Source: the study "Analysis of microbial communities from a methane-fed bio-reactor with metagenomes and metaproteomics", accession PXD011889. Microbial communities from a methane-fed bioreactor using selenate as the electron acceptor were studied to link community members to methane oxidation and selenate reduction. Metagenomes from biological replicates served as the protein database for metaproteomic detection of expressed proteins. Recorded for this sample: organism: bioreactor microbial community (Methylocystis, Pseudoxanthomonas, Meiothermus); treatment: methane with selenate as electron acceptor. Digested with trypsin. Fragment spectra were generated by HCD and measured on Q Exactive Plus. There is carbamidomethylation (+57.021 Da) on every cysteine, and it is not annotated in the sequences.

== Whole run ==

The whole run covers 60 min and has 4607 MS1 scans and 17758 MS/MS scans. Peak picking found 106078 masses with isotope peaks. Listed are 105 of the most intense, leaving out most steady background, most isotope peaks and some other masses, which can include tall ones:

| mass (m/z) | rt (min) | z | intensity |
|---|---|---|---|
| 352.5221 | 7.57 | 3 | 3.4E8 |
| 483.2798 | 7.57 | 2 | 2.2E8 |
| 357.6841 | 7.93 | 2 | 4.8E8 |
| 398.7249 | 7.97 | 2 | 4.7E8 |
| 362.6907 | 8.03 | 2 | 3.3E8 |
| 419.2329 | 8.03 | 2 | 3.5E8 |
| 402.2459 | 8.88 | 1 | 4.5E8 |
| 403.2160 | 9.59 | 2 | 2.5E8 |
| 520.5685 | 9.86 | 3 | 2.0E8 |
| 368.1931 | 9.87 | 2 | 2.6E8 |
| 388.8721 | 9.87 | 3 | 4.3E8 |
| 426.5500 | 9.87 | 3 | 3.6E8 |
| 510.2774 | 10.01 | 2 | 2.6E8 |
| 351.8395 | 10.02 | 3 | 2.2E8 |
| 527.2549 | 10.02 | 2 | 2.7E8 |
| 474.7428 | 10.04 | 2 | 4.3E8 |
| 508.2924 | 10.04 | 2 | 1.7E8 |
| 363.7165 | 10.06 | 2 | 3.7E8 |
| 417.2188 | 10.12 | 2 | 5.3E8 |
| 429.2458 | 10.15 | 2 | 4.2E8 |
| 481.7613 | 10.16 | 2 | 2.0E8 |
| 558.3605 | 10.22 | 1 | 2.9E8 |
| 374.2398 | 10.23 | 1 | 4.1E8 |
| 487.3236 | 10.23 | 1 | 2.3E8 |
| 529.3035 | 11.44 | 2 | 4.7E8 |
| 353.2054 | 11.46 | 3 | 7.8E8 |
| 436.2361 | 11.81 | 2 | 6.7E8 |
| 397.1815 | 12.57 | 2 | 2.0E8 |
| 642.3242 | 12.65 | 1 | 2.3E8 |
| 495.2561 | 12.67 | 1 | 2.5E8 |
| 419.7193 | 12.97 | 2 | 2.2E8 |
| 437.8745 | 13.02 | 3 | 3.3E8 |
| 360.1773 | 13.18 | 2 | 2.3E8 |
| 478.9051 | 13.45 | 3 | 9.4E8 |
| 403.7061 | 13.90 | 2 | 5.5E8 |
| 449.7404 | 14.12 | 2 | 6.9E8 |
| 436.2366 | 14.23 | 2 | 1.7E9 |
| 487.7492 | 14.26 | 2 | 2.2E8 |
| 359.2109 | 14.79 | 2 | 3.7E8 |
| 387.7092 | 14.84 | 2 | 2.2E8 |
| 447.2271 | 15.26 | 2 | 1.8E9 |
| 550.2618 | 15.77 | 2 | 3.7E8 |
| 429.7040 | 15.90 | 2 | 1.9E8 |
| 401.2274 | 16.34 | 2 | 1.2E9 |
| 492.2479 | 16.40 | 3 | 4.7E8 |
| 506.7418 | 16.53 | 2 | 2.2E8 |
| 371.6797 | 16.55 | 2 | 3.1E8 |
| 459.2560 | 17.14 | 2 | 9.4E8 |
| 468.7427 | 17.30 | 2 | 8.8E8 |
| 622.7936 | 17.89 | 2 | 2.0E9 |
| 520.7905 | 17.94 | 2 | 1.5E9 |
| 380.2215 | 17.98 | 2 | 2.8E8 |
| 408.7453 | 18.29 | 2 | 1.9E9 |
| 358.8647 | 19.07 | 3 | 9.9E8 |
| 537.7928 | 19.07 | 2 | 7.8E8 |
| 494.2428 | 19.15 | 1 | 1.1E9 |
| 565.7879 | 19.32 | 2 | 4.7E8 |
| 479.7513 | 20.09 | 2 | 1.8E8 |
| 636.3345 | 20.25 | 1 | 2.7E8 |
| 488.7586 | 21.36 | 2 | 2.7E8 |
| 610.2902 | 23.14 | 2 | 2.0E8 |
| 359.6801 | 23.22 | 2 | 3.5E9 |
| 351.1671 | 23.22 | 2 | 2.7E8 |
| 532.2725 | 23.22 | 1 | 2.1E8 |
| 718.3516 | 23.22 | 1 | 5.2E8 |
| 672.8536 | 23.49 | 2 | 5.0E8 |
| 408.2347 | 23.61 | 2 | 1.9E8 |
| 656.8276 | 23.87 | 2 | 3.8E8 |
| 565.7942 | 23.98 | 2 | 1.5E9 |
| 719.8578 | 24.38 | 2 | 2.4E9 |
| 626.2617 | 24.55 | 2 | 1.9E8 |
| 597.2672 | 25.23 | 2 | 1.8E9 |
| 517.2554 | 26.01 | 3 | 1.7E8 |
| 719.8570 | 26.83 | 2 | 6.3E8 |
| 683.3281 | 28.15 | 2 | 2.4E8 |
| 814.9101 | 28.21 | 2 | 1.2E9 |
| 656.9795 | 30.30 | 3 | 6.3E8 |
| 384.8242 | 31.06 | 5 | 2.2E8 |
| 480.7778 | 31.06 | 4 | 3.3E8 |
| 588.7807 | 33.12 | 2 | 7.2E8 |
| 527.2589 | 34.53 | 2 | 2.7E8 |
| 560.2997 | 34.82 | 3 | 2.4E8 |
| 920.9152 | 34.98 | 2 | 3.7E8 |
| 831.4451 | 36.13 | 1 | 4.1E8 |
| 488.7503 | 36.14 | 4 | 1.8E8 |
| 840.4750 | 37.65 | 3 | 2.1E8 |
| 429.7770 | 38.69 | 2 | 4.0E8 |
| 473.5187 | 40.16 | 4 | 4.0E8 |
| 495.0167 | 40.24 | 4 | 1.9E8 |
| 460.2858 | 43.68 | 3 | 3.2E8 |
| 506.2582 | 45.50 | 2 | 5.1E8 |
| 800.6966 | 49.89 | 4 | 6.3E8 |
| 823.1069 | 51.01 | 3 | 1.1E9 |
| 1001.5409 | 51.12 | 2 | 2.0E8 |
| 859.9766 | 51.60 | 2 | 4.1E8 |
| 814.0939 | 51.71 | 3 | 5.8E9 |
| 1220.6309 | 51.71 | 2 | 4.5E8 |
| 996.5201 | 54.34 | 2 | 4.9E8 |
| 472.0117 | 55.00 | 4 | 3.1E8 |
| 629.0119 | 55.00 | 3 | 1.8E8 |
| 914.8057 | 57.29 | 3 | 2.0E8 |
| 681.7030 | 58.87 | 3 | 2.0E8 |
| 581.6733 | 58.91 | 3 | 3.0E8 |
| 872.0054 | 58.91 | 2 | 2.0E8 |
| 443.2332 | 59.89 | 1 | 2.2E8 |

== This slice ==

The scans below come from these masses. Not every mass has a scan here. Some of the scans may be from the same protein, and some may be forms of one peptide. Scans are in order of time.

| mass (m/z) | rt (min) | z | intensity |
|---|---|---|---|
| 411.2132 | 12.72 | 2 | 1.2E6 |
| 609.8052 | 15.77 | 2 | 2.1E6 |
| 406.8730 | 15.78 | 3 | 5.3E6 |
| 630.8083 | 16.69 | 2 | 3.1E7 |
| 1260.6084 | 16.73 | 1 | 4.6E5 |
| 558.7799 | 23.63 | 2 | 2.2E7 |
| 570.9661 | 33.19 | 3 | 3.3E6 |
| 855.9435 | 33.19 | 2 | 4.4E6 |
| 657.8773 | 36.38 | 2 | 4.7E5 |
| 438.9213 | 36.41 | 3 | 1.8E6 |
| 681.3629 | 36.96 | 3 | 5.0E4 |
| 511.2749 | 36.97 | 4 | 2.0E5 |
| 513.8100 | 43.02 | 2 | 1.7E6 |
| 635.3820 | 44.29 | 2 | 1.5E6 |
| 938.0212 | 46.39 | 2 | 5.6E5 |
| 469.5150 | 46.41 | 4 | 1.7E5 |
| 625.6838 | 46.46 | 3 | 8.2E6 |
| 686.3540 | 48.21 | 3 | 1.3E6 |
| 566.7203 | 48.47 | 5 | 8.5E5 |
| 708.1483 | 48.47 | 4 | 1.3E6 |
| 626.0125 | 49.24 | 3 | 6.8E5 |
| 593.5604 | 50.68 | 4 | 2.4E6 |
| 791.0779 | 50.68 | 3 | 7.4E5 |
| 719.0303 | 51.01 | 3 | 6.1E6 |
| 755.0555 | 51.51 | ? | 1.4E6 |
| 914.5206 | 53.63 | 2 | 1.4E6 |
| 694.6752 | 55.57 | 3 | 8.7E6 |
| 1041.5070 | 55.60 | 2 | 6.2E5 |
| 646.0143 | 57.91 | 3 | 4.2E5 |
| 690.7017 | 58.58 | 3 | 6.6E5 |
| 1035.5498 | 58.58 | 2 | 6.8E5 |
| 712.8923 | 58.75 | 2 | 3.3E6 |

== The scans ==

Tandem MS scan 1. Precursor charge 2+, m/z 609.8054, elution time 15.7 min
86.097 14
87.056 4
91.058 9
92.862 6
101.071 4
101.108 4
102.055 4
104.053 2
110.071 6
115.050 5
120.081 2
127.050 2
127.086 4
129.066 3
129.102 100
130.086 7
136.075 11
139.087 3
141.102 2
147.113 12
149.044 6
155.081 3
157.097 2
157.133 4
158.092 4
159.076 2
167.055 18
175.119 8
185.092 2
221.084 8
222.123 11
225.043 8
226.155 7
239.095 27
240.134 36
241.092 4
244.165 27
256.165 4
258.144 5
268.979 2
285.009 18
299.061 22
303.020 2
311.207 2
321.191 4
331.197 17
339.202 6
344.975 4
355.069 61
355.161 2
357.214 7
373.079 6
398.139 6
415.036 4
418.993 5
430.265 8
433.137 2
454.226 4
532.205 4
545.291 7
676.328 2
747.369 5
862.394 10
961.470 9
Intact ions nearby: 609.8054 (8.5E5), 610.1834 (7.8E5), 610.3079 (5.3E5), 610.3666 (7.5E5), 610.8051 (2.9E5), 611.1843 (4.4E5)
Fragment matches: 147.11 is y1 +K; 244.17 is y2 +P; 331.20 is y3 +S; 430.27 is y4 +V; 545.29 is y5 +D; 676.33 is y6 +M; 747.37 is y7 +A; 862.39 is y8 +D; 961.47 is y9 +V; 258.14 is b2 +EK; 357.21 is b3 +V; 129.10 is y1-H2O; 130.09 is y1-NH3; 226.16 is y2-H2O; 240.13 is b2-H2O; 339.20 is b3-H2O; 454.23 is b4-H2O; 102.06 is a1; 433.14 is int(DAMD); 101.11 is K immonium; 104.05 is M immonium
Proposed peptide: EKVDAMDVSPK
Probability correct: 0.99

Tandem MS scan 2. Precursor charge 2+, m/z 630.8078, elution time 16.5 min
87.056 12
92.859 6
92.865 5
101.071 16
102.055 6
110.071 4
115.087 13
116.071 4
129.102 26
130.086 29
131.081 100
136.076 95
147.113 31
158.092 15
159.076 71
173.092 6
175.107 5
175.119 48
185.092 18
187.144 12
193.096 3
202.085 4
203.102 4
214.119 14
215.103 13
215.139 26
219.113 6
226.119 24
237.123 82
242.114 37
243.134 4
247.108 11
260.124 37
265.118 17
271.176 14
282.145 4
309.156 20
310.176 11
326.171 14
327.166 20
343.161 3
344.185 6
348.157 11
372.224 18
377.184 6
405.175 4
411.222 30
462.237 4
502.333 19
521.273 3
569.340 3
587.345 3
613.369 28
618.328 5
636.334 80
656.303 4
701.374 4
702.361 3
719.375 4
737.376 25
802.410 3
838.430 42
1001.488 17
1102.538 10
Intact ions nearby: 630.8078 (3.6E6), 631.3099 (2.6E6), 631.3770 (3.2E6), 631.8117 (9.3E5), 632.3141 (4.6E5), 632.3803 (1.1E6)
Fragment matches: 147.11 is y1 +K; 310.18 is y2 +Y; 411.22 is y3 +T; 636.33 is y5 +PQ; 737.38 is y6 +T; 838.43 is y7 +T; 1001.49 is y8 +Y; 1102.54 is y9 +T; 159.08 is b2 +SA; 260.12 is b3 +T; 129.10 is y1-H2O; 130.09 is y1-NH3; 521.27 is y4-H2O; 618.33 is y5-H2O; 719.38 is y6-H2O; 242.11 is b3-H2O; 405.18 is b4-H2O; 131.08 is a2; 173.09 is int(AT); 175.11 is int(TT-CO); 185.09 is int(TT-H2O); 203.10 is int(TT); 226.12 is int(PQ); 237.12 is int(TY-CO); 247.11 is int(TY-H2O); 265.12 is int(TY); 309.16 is int(TPQ-H2O); 327.17 is int(TPQ); 101.07 is Q immonium; 136.08 is Y immonium
Proposed peptide: SATYTTPQTYK
Probability correct: 0.99

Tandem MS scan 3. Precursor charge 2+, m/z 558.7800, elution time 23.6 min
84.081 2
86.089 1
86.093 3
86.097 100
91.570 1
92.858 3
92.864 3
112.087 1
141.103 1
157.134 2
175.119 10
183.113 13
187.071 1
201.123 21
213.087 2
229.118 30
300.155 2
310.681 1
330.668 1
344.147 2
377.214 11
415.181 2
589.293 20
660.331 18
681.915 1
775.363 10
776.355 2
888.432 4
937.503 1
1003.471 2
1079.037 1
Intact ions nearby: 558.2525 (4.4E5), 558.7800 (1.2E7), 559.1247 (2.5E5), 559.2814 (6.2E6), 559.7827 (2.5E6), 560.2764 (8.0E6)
Fragment matches: 175.12 is y1 +R; 377.21 is y3 +TT; 589.29 is y5 +PD; 660.33 is y6 +A; 330.67 is y6^2; 775.36 is y7 +D; 1003.47 is y9 +DL; 229.12 is b2 +LD; 201.12 is a2; 187.07 is int(DA); 213.09 is int(PD); 300.16 is int(LDA); 344.15 is int(DLD); 415.18 is int(DLDA); 86.10 is L/I immonium; 112.09 is R-NH3 immonium
Proposed peptide: LDLDAPDTTR
Probability correct: 0.99

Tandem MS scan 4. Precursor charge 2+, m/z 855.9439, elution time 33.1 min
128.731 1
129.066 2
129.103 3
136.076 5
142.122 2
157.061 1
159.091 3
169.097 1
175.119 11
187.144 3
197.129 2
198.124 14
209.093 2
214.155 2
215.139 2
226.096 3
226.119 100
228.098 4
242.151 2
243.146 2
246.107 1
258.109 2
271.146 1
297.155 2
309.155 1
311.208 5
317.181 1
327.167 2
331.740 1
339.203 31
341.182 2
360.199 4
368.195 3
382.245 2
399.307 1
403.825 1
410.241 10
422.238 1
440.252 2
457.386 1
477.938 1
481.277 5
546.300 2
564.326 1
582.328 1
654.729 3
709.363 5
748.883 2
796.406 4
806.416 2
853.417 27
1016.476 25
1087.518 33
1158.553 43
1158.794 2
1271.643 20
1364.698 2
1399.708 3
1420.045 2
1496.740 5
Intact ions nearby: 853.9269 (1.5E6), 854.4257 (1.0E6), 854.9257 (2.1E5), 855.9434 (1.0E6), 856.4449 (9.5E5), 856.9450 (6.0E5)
Fragment matches: 175.12 is y1 +R; 360.20 is y3 +AN; 546.30 is y5 +SV; 709.36 is y6 +Y; 853.42 is y8 +GS; 1158.55 is y11 +SAF; 1271.64 is y12 +I; 1399.71 is y13 +Q; 1496.74 is y14 +P; 748.88 is y14^2; 215.14 is b2 +LT; 440.25 is b4 +PQ; 197.13 is b2-H2O; 422.24 is b4-H2O; 187.14 is a2; 309.16 is int(TPQ-H2O); 327.17 is int(TPQ); 339.20 is int(PQI); 136.08 is Y immonium
Proposed peptide: LTPQISAFGSYSVANR
Probability correct: 0.95

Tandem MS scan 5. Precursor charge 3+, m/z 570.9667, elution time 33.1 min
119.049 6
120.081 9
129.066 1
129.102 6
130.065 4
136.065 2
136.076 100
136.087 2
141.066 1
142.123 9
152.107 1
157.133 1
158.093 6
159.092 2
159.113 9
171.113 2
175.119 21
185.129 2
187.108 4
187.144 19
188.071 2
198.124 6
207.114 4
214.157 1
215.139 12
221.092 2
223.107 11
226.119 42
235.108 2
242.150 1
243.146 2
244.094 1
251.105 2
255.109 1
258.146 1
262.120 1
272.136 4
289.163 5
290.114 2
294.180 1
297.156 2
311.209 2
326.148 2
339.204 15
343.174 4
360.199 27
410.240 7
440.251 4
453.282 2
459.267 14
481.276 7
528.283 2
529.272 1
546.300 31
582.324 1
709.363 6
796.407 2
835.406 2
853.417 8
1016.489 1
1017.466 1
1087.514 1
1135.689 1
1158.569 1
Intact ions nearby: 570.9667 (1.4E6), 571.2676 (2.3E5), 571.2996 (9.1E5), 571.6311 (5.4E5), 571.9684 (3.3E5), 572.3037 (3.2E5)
Same neutral mass as scan 4, in a different charge state and at about the same time. Shared peaks include scan 4's b2, b4, y1, y3, y5, y6 and y8.
Fragment matches: 175.12 is y1 +R; 289.16 is y2 +N; 360.20 is y3 +A; 459.27 is y4 +V; 546.30 is y5 +S; 709.36 is y6 +Y; 853.42 is y8 +GS; 215.14 is b2 +LT; 440.25 is b4 +PQ; 158.09 is y1-NH3; 272.14 is y2-NH3; 343.17 is y3-NH3; 529.27 is y5-NH3; 835.41 is y8-H2O; 294.18 is b3-H2O; 187.14 is a2; 159.11 is int(SV-CO); 171.11 is int(VA); 187.11 is int(SV); 198.12 is int(PQ-CO); 214.16 is int(QI-CO); 223.11 is int(SY-CO); 226.12 is int(PQ); 242.15 is int(QI); 251.11 is int(SY); 258.15 is int(SVA); 339.20 is int(PQI); 120.08 is F immonium; 136.08 is Y immonium
Proposed peptide: LTPQISAFGSYSVANR
Probability correct: 0.99

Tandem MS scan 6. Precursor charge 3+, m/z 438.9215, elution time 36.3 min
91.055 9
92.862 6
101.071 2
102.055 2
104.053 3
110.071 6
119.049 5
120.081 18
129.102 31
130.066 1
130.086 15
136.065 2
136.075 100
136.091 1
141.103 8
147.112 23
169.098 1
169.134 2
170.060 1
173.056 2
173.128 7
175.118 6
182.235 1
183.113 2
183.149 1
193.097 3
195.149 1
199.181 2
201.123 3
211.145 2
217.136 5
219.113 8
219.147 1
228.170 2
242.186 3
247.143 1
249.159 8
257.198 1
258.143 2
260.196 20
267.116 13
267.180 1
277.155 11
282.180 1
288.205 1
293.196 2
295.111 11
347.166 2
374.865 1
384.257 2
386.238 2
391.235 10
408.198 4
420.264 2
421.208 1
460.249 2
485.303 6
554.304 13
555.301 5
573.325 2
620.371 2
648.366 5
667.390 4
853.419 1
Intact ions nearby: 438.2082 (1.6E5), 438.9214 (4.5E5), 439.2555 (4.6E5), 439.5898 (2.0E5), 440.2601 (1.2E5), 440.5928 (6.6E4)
Fragment matches: 147.11 is y1 +K; 260.20 is y2 +L; 391.24 is y3 +M; 554.30 is y4 +Y; 667.39 is y5 +I; 228.17 is b2 +KV; 485.30 is b5 +TVG; 648.37 is b6 +Y; 129.10 is y1-H2O; 130.09 is y1-NH3; 242.19 is y2-H2O; 211.15 is b2-NH3; 620.37 is a6; 173.13 is int(VT-CO); 183.11 is int(VT-H2O); 201.12 is int(VT); 249.16 is int(YI-CO); 258.14 is int(TVG); 267.12 is int(YM-CO); 277.16 is int(YI); 295.11 is int(YM); 421.21 is int(TVGY); 104.05 is M immonium; 136.08 is Y immonium
Proposed peptide: KVTVGYIYMLK
Probability correct: 0.99

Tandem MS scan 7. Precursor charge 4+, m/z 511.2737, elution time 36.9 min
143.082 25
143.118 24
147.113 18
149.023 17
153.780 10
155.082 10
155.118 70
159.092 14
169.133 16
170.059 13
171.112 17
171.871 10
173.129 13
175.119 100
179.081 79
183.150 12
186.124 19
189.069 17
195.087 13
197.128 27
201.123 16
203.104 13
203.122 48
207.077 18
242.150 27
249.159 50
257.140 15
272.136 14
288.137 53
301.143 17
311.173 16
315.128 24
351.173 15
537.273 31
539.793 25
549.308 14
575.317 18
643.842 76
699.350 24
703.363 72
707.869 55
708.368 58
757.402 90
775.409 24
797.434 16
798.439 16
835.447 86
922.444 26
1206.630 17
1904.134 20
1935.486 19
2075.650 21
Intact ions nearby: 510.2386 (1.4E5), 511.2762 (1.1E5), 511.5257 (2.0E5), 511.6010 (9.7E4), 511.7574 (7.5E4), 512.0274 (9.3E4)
Fragment matches: 175.12 is y1 +R; 549.31 is y4 +FIN; 775.41 is y6 +PE; 311.17 is y7^3 +R; 539.79 is y8^2 +F; 643.84 is y10^2 +AH; 707.87 is y11^2 +Q; 757.40 is y12^2 +V; 835.45 is y14^2 +GV; 143.08 is b2 +AA; 242.15 is b3 +V; 272.14 is y2-NH3; 699.35 is y11-NH3^2; 288.14 is int(VMG); 708.37 is y11^2+i
Proposed peptide: AAVMGVVQAHFRPEFINR
Probability correct: 0.99

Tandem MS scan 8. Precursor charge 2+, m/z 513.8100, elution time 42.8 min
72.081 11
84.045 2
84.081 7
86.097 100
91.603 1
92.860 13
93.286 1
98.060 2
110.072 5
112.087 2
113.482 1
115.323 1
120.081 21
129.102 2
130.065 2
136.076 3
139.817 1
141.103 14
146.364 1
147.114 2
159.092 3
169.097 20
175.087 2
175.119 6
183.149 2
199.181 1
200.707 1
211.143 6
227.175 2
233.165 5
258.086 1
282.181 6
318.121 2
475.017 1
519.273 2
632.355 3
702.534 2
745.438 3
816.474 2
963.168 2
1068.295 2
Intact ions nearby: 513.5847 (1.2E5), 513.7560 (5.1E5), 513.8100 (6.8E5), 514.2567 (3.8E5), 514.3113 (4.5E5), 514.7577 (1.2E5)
Fragment matches: 175.12 is y1 +R; 519.27 is y4 +ALC; 632.36 is y5 +L; 745.44 is y6 +L; 816.47 is y7 +A; 211.14 is b2 +LP; 282.18 is b3 +A; 318.12 is y2-NH3; 183.15 is a2; 141.10 is int(PA-CO); 169.10 is int(PA); 199.18 is int(LL-CO); 227.18 is int(LL); 86.10 is L/I immonium; 112.09 is R-NH3 immonium
Proposed peptide: LPALLALCR
Probability correct: 0.80

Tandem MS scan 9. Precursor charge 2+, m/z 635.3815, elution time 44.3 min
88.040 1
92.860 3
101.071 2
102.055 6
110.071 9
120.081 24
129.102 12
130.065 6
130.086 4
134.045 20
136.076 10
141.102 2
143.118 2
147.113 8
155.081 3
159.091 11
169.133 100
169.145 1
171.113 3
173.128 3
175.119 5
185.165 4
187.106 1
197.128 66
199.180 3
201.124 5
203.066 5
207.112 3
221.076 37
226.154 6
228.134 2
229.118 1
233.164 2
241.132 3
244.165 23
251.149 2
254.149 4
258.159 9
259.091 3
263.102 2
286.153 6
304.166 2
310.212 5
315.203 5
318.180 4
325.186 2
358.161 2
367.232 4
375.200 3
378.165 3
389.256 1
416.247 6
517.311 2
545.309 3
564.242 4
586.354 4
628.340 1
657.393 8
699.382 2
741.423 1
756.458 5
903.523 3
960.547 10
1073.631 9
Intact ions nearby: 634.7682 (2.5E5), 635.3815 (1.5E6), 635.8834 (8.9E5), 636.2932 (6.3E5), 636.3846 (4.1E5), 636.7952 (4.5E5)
Fragment matches: 147.11 is y1 +K; 244.17 is y2 +P; 315.20 is y3 +A; 416.25 is y4 +T; 586.35 is y6 +GL; 657.39 is y7 +A; 756.46 is y8 +V; 903.52 is y9 +F; 960.55 is y10 +G; 1073.63 is y11 +I; 197.13 is b2 +PV; 310.21 is b3 +I; 367.23 is b4 +G; 741.42 is b8; 129.10 is y1-H2O; 130.09 is y1-NH3; 226.15 is y2-H2O; 169.13 is a2; 143.12 is int(IG-CO); 171.11 is int(IG); 228.13 is int(VAG); 304.17 is int(GFV); 318.18 is int(IGF); 375.20 is int(GFVA); 120.08 is F immonium
Proposed peptide: PVIGFVAGLTAPK
Probability correct: 0.99

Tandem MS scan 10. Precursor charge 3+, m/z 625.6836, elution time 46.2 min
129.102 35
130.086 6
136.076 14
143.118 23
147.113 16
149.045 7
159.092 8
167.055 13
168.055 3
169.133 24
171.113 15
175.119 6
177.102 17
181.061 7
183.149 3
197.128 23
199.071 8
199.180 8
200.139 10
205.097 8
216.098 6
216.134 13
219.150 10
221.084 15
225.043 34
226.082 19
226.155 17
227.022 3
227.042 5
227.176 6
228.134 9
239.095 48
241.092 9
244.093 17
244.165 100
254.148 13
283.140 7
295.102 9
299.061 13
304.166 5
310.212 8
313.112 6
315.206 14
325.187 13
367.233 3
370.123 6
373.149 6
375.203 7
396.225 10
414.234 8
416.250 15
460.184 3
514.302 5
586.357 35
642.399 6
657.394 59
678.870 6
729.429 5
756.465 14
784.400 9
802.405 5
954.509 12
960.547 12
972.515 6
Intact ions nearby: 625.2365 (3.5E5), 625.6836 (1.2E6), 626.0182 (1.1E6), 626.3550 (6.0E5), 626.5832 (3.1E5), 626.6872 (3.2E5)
Compared with scan 9, the neutral mass is about 605.28 Da heavier. Recurring here: that scan's y1, y2, y3, y4, y6, y7, y8 and y10. Shifted by that mass: that scan's b2 to 802.41 (b7 here), b4 to 972.52 (b9 here).
Fragment matches: 147.11 is y1 +K; 244.17 is y2 +P; 315.21 is y3 +A; 416.25 is y4 +T; 586.36 is y6 +GL; 657.39 is y7 +A; 756.47 is y8 +V; 960.55 is y10 +GF; 244.09 is b2 +EN; 802.41 is b7; 972.52 is b9 +IG; 129.10 is y1-H2O; 130.09 is y1-NH3; 226.16 is y2-H2O; 226.08 is b2-H2O; 373.15 is b3-H2O; 460.18 is b4-H2O; 784.40 is b7-H2O; 954.51 is b9-H2O; 216.10 is a2; 143.12 is int(IG-CO); 169.13 is int(PV-CO); 171.11 is int(IG); 177.10 is int(GF-CO); 197.13 is int(PV); 205.10 is int(GF); 216.13 is int(SK); 228.13 is int(VAG); 304.17 is int(GFV); 310.21 is int(PVI); 367.23 is int(PVIG); 375.20 is int(GFVA); 514.30 is int(PVIGF)
Proposed peptide: ENFSKPVIGFVAGLTAPK
Probability correct: 0.99

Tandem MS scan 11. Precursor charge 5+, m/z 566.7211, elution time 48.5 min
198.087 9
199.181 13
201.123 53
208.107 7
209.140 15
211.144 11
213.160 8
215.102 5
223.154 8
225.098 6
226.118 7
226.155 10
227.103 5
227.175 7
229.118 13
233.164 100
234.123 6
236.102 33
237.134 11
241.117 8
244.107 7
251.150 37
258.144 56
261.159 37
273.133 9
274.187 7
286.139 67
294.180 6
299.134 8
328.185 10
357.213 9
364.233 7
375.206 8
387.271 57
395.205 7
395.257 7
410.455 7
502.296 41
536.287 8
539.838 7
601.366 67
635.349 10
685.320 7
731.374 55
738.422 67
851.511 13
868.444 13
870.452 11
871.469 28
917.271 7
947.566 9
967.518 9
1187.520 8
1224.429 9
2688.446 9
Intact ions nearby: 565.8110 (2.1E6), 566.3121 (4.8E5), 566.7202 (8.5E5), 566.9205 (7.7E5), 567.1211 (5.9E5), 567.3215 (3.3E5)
Fragment matches: 274.19 is y2 +VR; 387.27 is y3 +L; 502.30 is y4 +D; 601.37 is y5 +V; 738.42 is y6 +H; 851.51 is y7 +L; 731.37 is b6; 868.44 is b7 +H; 967.52 is b8 +V; 947.57 is y8-NH3; 208.11 is b3-NH3^2; 258.14 is int(VTG); 286.14 is int(N[+0.9840]GL); 328.19 is int(LVN[+0.9840]); 357.21 is int(VVTG); 364.23 is int(LLH)
Proposed peptide: RFQLADHVVVTGASLVN[+0.9840]GLLHVDLVR
Probability correct: 0.85

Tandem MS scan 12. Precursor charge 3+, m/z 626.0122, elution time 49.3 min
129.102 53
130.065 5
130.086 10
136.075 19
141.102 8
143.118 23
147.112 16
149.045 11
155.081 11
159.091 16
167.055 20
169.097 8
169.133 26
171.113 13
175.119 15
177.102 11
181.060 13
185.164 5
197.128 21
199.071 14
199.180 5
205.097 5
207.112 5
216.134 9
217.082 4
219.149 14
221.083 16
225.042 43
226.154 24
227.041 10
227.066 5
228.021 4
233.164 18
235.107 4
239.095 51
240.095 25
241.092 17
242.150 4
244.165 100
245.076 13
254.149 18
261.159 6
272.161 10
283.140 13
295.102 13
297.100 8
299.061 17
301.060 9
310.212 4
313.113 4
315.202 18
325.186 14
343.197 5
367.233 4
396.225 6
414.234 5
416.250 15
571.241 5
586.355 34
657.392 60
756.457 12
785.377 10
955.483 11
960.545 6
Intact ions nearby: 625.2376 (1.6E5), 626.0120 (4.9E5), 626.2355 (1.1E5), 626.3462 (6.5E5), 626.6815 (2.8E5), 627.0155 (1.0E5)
Compared with scan 10, this peptide measures about 0.99 Da heavier. Shared peaks include that scan's y1, y2, y3, y4, y6, y7, y8 and y10. Shifted by that mass: that scan's b2 to 245.08.
Fragment matches: 147.11 is y1 +K; 244.17 is y2 +P; 315.20 is y3 +A; 416.25 is y4 +T; 586.36 is y6 +GL; 657.39 is y7 +A; 756.46 is y8 +V; 960.55 is y10 +GF; 245.08 is b2 +EN[+0.9840]; 129.10 is y1-H2O; 130.09 is y1-NH3; 226.15 is y2-H2O; 227.07 is b2-H2O; 785.38 is b7-H2O; 955.48 is b9-H2O; 217.08 is a2; 242.15 is int(AGL); 254.15 is int(GLT-H2O); 272.16 is int(GLT); 310.21 is int(PVI); 343.20 is int(AGLT); 367.23 is int(PVIG)
Proposed peptide: EN[+0.9840]FSKPVIGFVAGLTAPK
Probability correct: 0.98

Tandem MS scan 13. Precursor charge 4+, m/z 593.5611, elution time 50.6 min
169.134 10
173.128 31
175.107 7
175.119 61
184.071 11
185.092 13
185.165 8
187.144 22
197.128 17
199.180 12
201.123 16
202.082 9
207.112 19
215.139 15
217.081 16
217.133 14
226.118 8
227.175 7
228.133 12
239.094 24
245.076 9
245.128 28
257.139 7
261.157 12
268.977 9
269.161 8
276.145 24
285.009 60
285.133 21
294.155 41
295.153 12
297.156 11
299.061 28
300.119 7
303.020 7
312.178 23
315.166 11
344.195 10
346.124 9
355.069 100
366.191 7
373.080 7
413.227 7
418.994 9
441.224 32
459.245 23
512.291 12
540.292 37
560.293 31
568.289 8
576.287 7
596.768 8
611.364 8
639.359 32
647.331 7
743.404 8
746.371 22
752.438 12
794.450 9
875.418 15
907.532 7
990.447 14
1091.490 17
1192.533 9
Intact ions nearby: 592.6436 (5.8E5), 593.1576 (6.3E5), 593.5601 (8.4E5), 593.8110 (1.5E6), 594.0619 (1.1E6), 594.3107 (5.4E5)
Fragment matches: 175.12 is y1 +R; 312.18 is y2 +H; 459.25 is y3 +F; 560.29 is y4 +T; 746.37 is y5 +W; 875.42 is y6 +E; 990.45 is y7 +D; 1091.49 is y8 +T; 1192.53 is y9 +T; 596.77 is y9^2; 294.16 is b3 +GVH; 441.22 is b4 +F; 540.29 is b5 +V; 639.36 is b6 +V; 752.44 is b7 +L; 295.15 is y2-NH3; 276.15 is b3-H2O; 413.23 is a4; 611.36 is a6; 297.16 is int(LNS-H2O); 315.17 is int(LNS); 346.12 is int(TDE)
Proposed peptide: GVHFVVLNSILTTDEWTFHR
Probability correct: 0.99

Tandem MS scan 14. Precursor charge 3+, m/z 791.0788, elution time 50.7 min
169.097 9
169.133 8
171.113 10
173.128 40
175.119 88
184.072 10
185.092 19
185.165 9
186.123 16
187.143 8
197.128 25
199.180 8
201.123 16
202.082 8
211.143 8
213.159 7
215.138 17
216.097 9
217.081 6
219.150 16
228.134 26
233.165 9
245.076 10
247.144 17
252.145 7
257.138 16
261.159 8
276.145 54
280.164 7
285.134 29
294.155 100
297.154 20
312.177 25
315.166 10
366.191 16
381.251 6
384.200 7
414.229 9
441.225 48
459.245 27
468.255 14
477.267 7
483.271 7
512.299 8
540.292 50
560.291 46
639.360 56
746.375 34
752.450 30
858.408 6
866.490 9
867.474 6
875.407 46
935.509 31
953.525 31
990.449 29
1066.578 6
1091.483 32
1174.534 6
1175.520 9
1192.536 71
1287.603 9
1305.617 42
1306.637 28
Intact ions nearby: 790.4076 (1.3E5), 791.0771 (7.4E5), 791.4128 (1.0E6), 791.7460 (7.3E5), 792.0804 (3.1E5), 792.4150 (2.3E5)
The same neutral mass as scan 13, at another charge and at about the same time. Recurring here: that scan's y2, y3, y4, y5, y6, y7, y8 and y9.
Fragment matches: 175.12 is y1 +R; 312.18 is y2 +H; 459.25 is y3 +F; 560.29 is y4 +T; 746.38 is y5 +W; 875.41 is y6 +E; 990.45 is y7 +D; 1091.48 is y8 +T; 1192.54 is y9 +T; 1305.62 is y10 +L; 294.16 is b3 +GVH; 441.23 is b4 +F; 540.29 is b5 +V; 639.36 is b6 +V; 752.45 is b7 +L; 866.49 is b8 +N; 953.53 is b9 +S; 477.27 is b9^2; 1174.53 is y9-H2O; 1175.52 is y9-NH3; 1287.60 is y10-H2O; 858.41 is y14-NH3^2; 276.15 is b3-H2O; 935.51 is b9-H2O; 468.26 is b9-H2O^2; 512.30 is a5; 173.13 is int(SI-CO); 184.07 is int(NS-H2O); 185.17 is int(VL-CO); 187.14 is int(LT-CO); 197.13 is int(LT-H2O); 201.12 is int(SI); 202.08 is int(NS); 213.16 is int(VL); 215.14 is int(LT); 217.08 is int(TD); 219.15 is int(FV-CO); 228.13 is int(LN); 245.08 is int(DE); 247.14 is int(FV); 257.14 is int(HF-CO); 285.13 is int(HF); 297.15 is int(LNS-H2O); 315.17 is int(LNS); 384.20 is int(VHF); 483.27 is int(VHFV)
Proposed peptide: GVHFVVLNSILTTDEWTFHR
Probability correct: 0.99

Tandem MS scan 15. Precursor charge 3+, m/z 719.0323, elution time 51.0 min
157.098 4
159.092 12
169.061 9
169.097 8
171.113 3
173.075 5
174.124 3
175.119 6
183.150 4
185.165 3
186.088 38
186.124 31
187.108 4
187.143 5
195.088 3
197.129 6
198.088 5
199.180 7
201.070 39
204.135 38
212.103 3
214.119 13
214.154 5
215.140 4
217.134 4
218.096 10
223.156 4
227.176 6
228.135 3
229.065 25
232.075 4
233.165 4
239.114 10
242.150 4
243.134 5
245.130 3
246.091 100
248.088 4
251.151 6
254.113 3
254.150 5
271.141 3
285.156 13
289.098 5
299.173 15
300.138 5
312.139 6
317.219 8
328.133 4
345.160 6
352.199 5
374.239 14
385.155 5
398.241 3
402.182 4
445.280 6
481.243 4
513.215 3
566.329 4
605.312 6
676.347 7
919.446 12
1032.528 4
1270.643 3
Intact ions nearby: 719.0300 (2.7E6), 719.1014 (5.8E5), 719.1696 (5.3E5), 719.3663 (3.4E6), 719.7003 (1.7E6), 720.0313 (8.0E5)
Fragment matches: 204.14 is y2 +GK; 317.22 is y3 +L; 374.24 is y4 +G; 445.28 is y5 +A; 605.31 is y6 +C; 676.35 is y7 +A; 919.45 is y9 +GW; 1032.53 is y10 +L; 1270.64 is y12 +TH; 246.09 is b2 +MN; 345.16 is b3 +V; 402.18 is b4 +G; 186.12 is y2-H2O; 187.11 is y2-NH3; 229.07 is b2-NH3; 328.13 is b3-NH3; 385.16 is b4-NH3; 513.22 is b5-NH3; 218.10 is a2; 157.10 is int(VG); 171.11 is int(LG); 186.09 is int(GQ); 199.18 is int(IL-CO); 214.12 is int(NV); 214.15 is int(QI-CO); 215.14 is int(LE-CO); 223.16 is int(HL-CO); 227.18 is int(IL); 228.14 is int(GLG); 232.08 is int(AC); 239.11 is int(TH); 242.15 is int(QI); 243.13 is int(LE); 251.15 is int(HL); 271.14 is int(NVG); 285.16 is int(VGQ); 289.10 is int(CAG); 299.17 is int(GQI); 352.20 is int(THL); 398.24 is int(VGQI); 481.24 is int(LETH); 159.09 is W immonium
Proposed peptide: MNVGQILETHLGWACAGLGK
Probability correct: 0.99

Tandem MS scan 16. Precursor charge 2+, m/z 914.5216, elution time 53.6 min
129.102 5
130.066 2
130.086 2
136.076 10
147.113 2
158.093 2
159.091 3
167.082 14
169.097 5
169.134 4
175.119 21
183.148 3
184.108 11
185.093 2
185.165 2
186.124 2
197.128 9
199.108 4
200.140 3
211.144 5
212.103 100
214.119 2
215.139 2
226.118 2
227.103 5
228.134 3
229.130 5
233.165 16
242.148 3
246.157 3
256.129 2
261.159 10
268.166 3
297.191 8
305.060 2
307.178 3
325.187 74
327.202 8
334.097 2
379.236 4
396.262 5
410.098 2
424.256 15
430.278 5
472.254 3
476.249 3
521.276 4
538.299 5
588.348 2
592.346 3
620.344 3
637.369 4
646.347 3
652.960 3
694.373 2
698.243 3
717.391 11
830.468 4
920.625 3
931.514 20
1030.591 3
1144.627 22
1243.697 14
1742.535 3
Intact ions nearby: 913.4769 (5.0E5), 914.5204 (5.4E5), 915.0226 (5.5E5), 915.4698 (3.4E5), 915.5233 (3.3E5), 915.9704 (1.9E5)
Fragment matches: 175.12 is y1 +R; 246.16 is y2 +A; 430.28 is y4 +AL; 646.35 is y6 +SE; 717.39 is y7 +A; 830.47 is y8 +L; 931.51 is y9 +T; 1030.59 is y10 +V; 1144.63 is y11 +N; 1243.70 is y12 +V; 261.16 is b2 +FL; 472.25 is b4 +PN; 158.09 is y1-NH3; 229.13 is y2-NH3; 233.17 is a2; 325.19 is int(LPN); 327.20 is int(NLV); 424.26 is int(PNLV); 538.30 is int(PNLVN); 637.37 is int(PNLVNV)
Proposed peptide: FLPNLVNVTLASEALAR
Probability correct: 0.99

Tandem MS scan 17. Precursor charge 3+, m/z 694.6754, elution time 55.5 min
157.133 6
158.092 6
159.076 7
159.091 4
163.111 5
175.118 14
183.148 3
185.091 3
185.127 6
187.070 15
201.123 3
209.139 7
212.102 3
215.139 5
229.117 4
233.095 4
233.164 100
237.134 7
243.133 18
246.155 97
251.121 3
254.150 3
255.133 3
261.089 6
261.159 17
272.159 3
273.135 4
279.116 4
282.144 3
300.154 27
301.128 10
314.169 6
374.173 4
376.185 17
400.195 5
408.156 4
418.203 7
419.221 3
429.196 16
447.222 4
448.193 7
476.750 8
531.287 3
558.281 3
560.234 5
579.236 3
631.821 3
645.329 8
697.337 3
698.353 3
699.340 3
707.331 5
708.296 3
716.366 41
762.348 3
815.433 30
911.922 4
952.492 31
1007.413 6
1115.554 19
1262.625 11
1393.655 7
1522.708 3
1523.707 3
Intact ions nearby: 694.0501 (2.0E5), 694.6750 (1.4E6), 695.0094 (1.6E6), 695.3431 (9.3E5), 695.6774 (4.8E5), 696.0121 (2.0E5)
Fragment matches: 175.12 is y1 +R; 246.16 is y2 +A; 418.20 is y4 +GD; 531.29 is y5 +I; 645.33 is y6 +N; 716.37 is y7 +A; 815.43 is y8 +V; 952.49 is y9 +H; 476.75 is y9^2; 1115.55 is y10 +Y; 558.28 is y10^2; 1262.63 is y11 +F; 631.82 is y11^2; 1393.66 is y12 +M; 697.34 is y12^2; 1522.71 is y13 +E; 261.16 is b2 +FI; 376.19 is b3 +D; 447.22 is b4 +A; 158.09 is y1-NH3; 400.20 is y4-H2O; 698.35 is y7-H2O; 699.34 is y7-NH3; 233.16 is a2; 157.13 is int(AL-CO); 159.08 is int(DA-CO); 185.13 is int(AL); 187.07 is int(DA); 201.12 is int(ID-CO); 209.14 is int(HV-CO); 215.14 is int(LE-CO); 229.12 is int(ID); 233.10 is int(EM-CO); 237.13 is int(HV); 243.13 is int(LE); 251.12 is int(MF-CO); 261.09 is int(EM); 273.14 is int(YH-CO); 279.12 is int(MF); 300.15 is int(IDA); 301.13 is int(YH); 314.17 is int(ALE); 374.17 is int(LEM); 408.16 is int(EMF); 429.20 is int(DALE); 448.19 is int(FYH); 579.24 is int(MFYH); 1523.71 is y13+i
Proposed peptide: FIDALEMFYHVANIGDAR
Probability correct: 0.99

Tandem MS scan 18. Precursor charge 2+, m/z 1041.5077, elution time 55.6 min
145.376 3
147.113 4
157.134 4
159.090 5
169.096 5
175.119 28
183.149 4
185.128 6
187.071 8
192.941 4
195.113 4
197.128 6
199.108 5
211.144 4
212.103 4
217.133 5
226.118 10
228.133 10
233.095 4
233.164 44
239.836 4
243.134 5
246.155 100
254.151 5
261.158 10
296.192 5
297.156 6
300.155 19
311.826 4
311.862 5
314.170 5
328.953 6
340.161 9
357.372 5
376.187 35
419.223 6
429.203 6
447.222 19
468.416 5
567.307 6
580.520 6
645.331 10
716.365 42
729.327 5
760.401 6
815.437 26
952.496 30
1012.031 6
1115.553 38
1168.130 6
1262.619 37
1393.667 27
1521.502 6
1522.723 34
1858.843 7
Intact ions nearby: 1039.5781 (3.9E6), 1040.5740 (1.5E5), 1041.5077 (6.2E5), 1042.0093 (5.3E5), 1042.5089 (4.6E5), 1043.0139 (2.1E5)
The same neutral mass as scan 17, at another charge and at about the same time. Recurring here: scan 17's y6, y7, y8, y9, y10, y11, y12 and y13.
Fragment matches: 175.12 is y1 +R; 246.16 is y2 +A; 645.33 is y6; 716.37 is y7 +A; 815.44 is y8 +V; 952.50 is y9 +H; 1115.55 is y10 +Y; 1262.62 is y11 +F; 1393.67 is y12 +M; 1522.72 is y13 +E; 261.16 is b2 +FI; 376.19 is b3 +D; 447.22 is b4 +A; 233.16 is a2; 157.13 is int(AL-CO); 185.13 is int(AL); 187.07 is int(DA); 228.13 is int(NI); 243.13 is int(LE); 300.16 is int(IDA); 314.17 is int(ALE)
Proposed peptide: FIDALEMFYHVANIGDAR
Probability correct: 0.99

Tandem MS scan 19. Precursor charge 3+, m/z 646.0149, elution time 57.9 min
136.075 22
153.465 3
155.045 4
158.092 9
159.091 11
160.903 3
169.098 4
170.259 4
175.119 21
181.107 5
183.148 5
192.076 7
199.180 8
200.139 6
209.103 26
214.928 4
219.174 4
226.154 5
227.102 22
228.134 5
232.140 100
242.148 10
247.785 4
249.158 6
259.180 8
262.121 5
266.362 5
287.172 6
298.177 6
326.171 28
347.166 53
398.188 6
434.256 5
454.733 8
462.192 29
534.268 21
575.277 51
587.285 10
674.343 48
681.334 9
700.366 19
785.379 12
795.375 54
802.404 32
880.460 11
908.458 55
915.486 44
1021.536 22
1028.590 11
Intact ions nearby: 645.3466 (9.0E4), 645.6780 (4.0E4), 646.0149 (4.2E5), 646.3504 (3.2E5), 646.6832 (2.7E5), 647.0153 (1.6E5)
Fragment matches: no assignments
Proposed peptide: no peptide assigned

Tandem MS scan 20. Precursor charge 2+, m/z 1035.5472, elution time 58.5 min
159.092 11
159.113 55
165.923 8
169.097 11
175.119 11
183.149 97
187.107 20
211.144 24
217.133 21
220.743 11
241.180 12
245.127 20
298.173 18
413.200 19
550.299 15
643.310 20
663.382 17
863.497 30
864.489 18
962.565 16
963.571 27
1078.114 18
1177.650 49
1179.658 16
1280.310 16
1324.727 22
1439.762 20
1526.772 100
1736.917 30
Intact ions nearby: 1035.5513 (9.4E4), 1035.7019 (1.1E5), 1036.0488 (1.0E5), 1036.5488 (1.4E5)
Fragment matches: 175.12 is y1 +R; 550.30 is y4 +EFV; 663.38 is y5 +L; 863.50 is y7 +SL; 962.57 is y8 +V; 1177.65 is y10 +SQ; 1324.73 is y11 +F; 1439.76 is y12 +D; 1526.77 is y13 +S; 1736.92 is y15 +PI; 187.11 is b2 +SV; 169.10 is b2-H2O; 159.11 is a2; 183.15 is int(PI-CO); 211.14 is int(PI); 217.13 is int(FP-CO); 245.13 is int(FP); 413.20 is int(PISD)
Proposed peptide: SVFPISDFSQVSLLEFVR
Probability correct: 0.99

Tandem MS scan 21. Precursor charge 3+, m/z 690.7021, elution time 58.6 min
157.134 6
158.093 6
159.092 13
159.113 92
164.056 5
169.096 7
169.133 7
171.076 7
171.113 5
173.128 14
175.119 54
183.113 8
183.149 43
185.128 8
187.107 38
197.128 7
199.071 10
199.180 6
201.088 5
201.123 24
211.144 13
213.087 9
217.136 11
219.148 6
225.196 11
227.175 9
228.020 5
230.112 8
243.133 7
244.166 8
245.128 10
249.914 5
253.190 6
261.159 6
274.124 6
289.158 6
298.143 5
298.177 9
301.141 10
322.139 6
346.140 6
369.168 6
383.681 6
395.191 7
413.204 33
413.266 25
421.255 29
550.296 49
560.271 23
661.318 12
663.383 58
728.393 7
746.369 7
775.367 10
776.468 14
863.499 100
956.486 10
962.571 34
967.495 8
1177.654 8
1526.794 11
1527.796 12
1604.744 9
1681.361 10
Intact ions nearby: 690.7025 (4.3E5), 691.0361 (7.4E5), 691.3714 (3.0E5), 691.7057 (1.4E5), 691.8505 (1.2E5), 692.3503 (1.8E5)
Same neutral mass as scan 20, in a different charge state and at about the same time. Shared peaks include that scan's b2, y1, y4, y5, y7, y8, y10 and y13.
Fragment matches: 175.12 is y1 +R; 421.26 is y3 +FV; 550.30 is y4 +E; 663.38 is y5 +L; 776.47 is y6 +L; 863.50 is y7 +S; 962.57 is y8 +V; 1177.65 is y10 +SQ; 1526.79 is y13 +SDF; 187.11 is b2 +SV; 746.37 is b7; 158.09 is y1-NH3; 169.10 is b2-H2O; 159.11 is a2; 173.13 is int(IS-CO); 183.11 is int(IS-H2O); 183.15 is int(PI-CO); 199.18 is int(LL-CO); 201.12 is int(IS); 211.14 is int(PI); 227.18 is int(LL); 243.13 is int(LE); 245.13 is int(FP); 298.18 is int(PIS); 413.20 is int(PISD); 560.27 is int(PISDF); 1527.80 is y13+i
Proposed peptide: SVFPISDFSQVSLLEFVR
Probability correct: 0.99

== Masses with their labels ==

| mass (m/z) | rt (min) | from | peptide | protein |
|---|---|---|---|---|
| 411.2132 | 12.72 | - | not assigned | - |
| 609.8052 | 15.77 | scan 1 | EKVDAMDVSPK | rpoB |
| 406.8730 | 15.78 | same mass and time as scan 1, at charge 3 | EKVDAMDVSPK | rpoB |
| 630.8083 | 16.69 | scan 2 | SATYTTPQTYK | TonB-dependent receptor (A0A9W6GRV6) |
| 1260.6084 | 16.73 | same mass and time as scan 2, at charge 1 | SATYTTPQTYK | TonB-dependent receptor (A0A9W6GRV6) |
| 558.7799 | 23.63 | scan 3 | LDLDAPDTTR | rpoB |
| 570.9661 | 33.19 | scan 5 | LTPQISAFGSYSVANR | TonB-dependent receptor (A0A9W6GRV6) |
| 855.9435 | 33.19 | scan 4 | LTPQISAFGSYSVANR | TonB-dependent receptor (A0A9W6GRV6) |
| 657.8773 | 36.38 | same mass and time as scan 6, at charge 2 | KVTVGYIYMLK | rpoB |
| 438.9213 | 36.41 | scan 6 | KVTVGYIYMLK | rpoB |
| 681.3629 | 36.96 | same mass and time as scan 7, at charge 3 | AAVMGVVQAHFRPEFINR | clpB |
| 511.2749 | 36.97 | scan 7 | AAVMGVVQAHFRPEFINR | clpB |
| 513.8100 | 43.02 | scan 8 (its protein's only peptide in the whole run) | LPALLALCR (uncertain) | LysR family transcriptional regulator (A0A4Q8LDD3), if the peptide is right (rests on one peptide) |
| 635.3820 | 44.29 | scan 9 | PVIGFVAGLTAPK | sucD |
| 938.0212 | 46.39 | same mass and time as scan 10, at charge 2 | ENFSKPVIGFVAGLTAPK | sucD |
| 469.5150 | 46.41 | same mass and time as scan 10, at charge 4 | ENFSKPVIGFVAGLTAPK | sucD |
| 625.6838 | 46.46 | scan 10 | ENFSKPVIGFVAGLTAPK | sucD |
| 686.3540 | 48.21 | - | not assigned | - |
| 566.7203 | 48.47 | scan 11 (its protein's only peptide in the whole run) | RFQLADHVVVTGASLVN[+0.9840]GLLHVDLVR | Hsp20 family protein (A0ABX6EN77) (rests on one peptide) |
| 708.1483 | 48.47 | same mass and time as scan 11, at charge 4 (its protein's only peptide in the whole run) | RFQLADHVVVTGASLVN[+0.9840]GLLHVDLVR | Hsp20 family protein (A0ABX6EN77) (rests on one peptide) |
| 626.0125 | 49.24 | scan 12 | EN[+0.9840]FSKPVIGFVAGLTAPK | sucD |
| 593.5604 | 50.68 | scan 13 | GVHFVVLNSILTTDEWTFHR | Serine/threonine protein phosphatase (A0A3G8M474) |
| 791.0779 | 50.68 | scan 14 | GVHFVVLNSILTTDEWTFHR | Serine/threonine protein phosphatase (A0A3G8M474) |
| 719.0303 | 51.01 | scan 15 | MNVGQILETHLGWACAGLGK | rpoB |
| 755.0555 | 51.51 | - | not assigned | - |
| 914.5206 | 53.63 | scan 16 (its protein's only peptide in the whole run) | FLPNLVNVTLASEALAR | rpmB (rests on one peptide) |
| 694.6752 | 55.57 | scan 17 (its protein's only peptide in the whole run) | FIDALEMFYHVANIGDAR | O-acetylhomoserine aminocarboxypropyltransferase (A0A9W6LT84) (rests on one peptide) |
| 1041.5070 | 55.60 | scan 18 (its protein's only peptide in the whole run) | FIDALEMFYHVANIGDAR | O-acetylhomoserine aminocarboxypropyltransferase (A0A9W6LT84) (rests on one peptide) |
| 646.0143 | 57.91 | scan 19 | not assigned | - |
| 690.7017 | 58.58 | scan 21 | SVFPISDFSQVSLLEFVR | rpoB |
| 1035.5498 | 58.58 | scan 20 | SVFPISDFSQVSLLEFVR | rpoB |
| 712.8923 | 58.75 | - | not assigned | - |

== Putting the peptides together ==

- Scans 1, 3, 6, 15, 20 and 21: 5 peptides of DNA-directed RNA polymerase subunit beta (rpoB, A0ABX6EIZ4, Methylocystis rosea). These scans cover residues 63-80, 421-430, 660-670, 1131-1150 and 1245-1255 of its 1378 residues.
- Scans 2, 4 and 5: 2 peptides of TonB-dependent receptor (LMG27198_07800, A0A9W6GRV6, Methylocystis echinoides). These scans cover residues 302-312 and 531-546 of its 1162 residues.
- Scans 9, 10 and 12: 2 peptides of Succinate--CoA ligase [ADP-forming] subunit alpha (sucD, A0ABX6EIT5, Methylocystis rosea). These scans cover residues 228-245 of its 295 residues.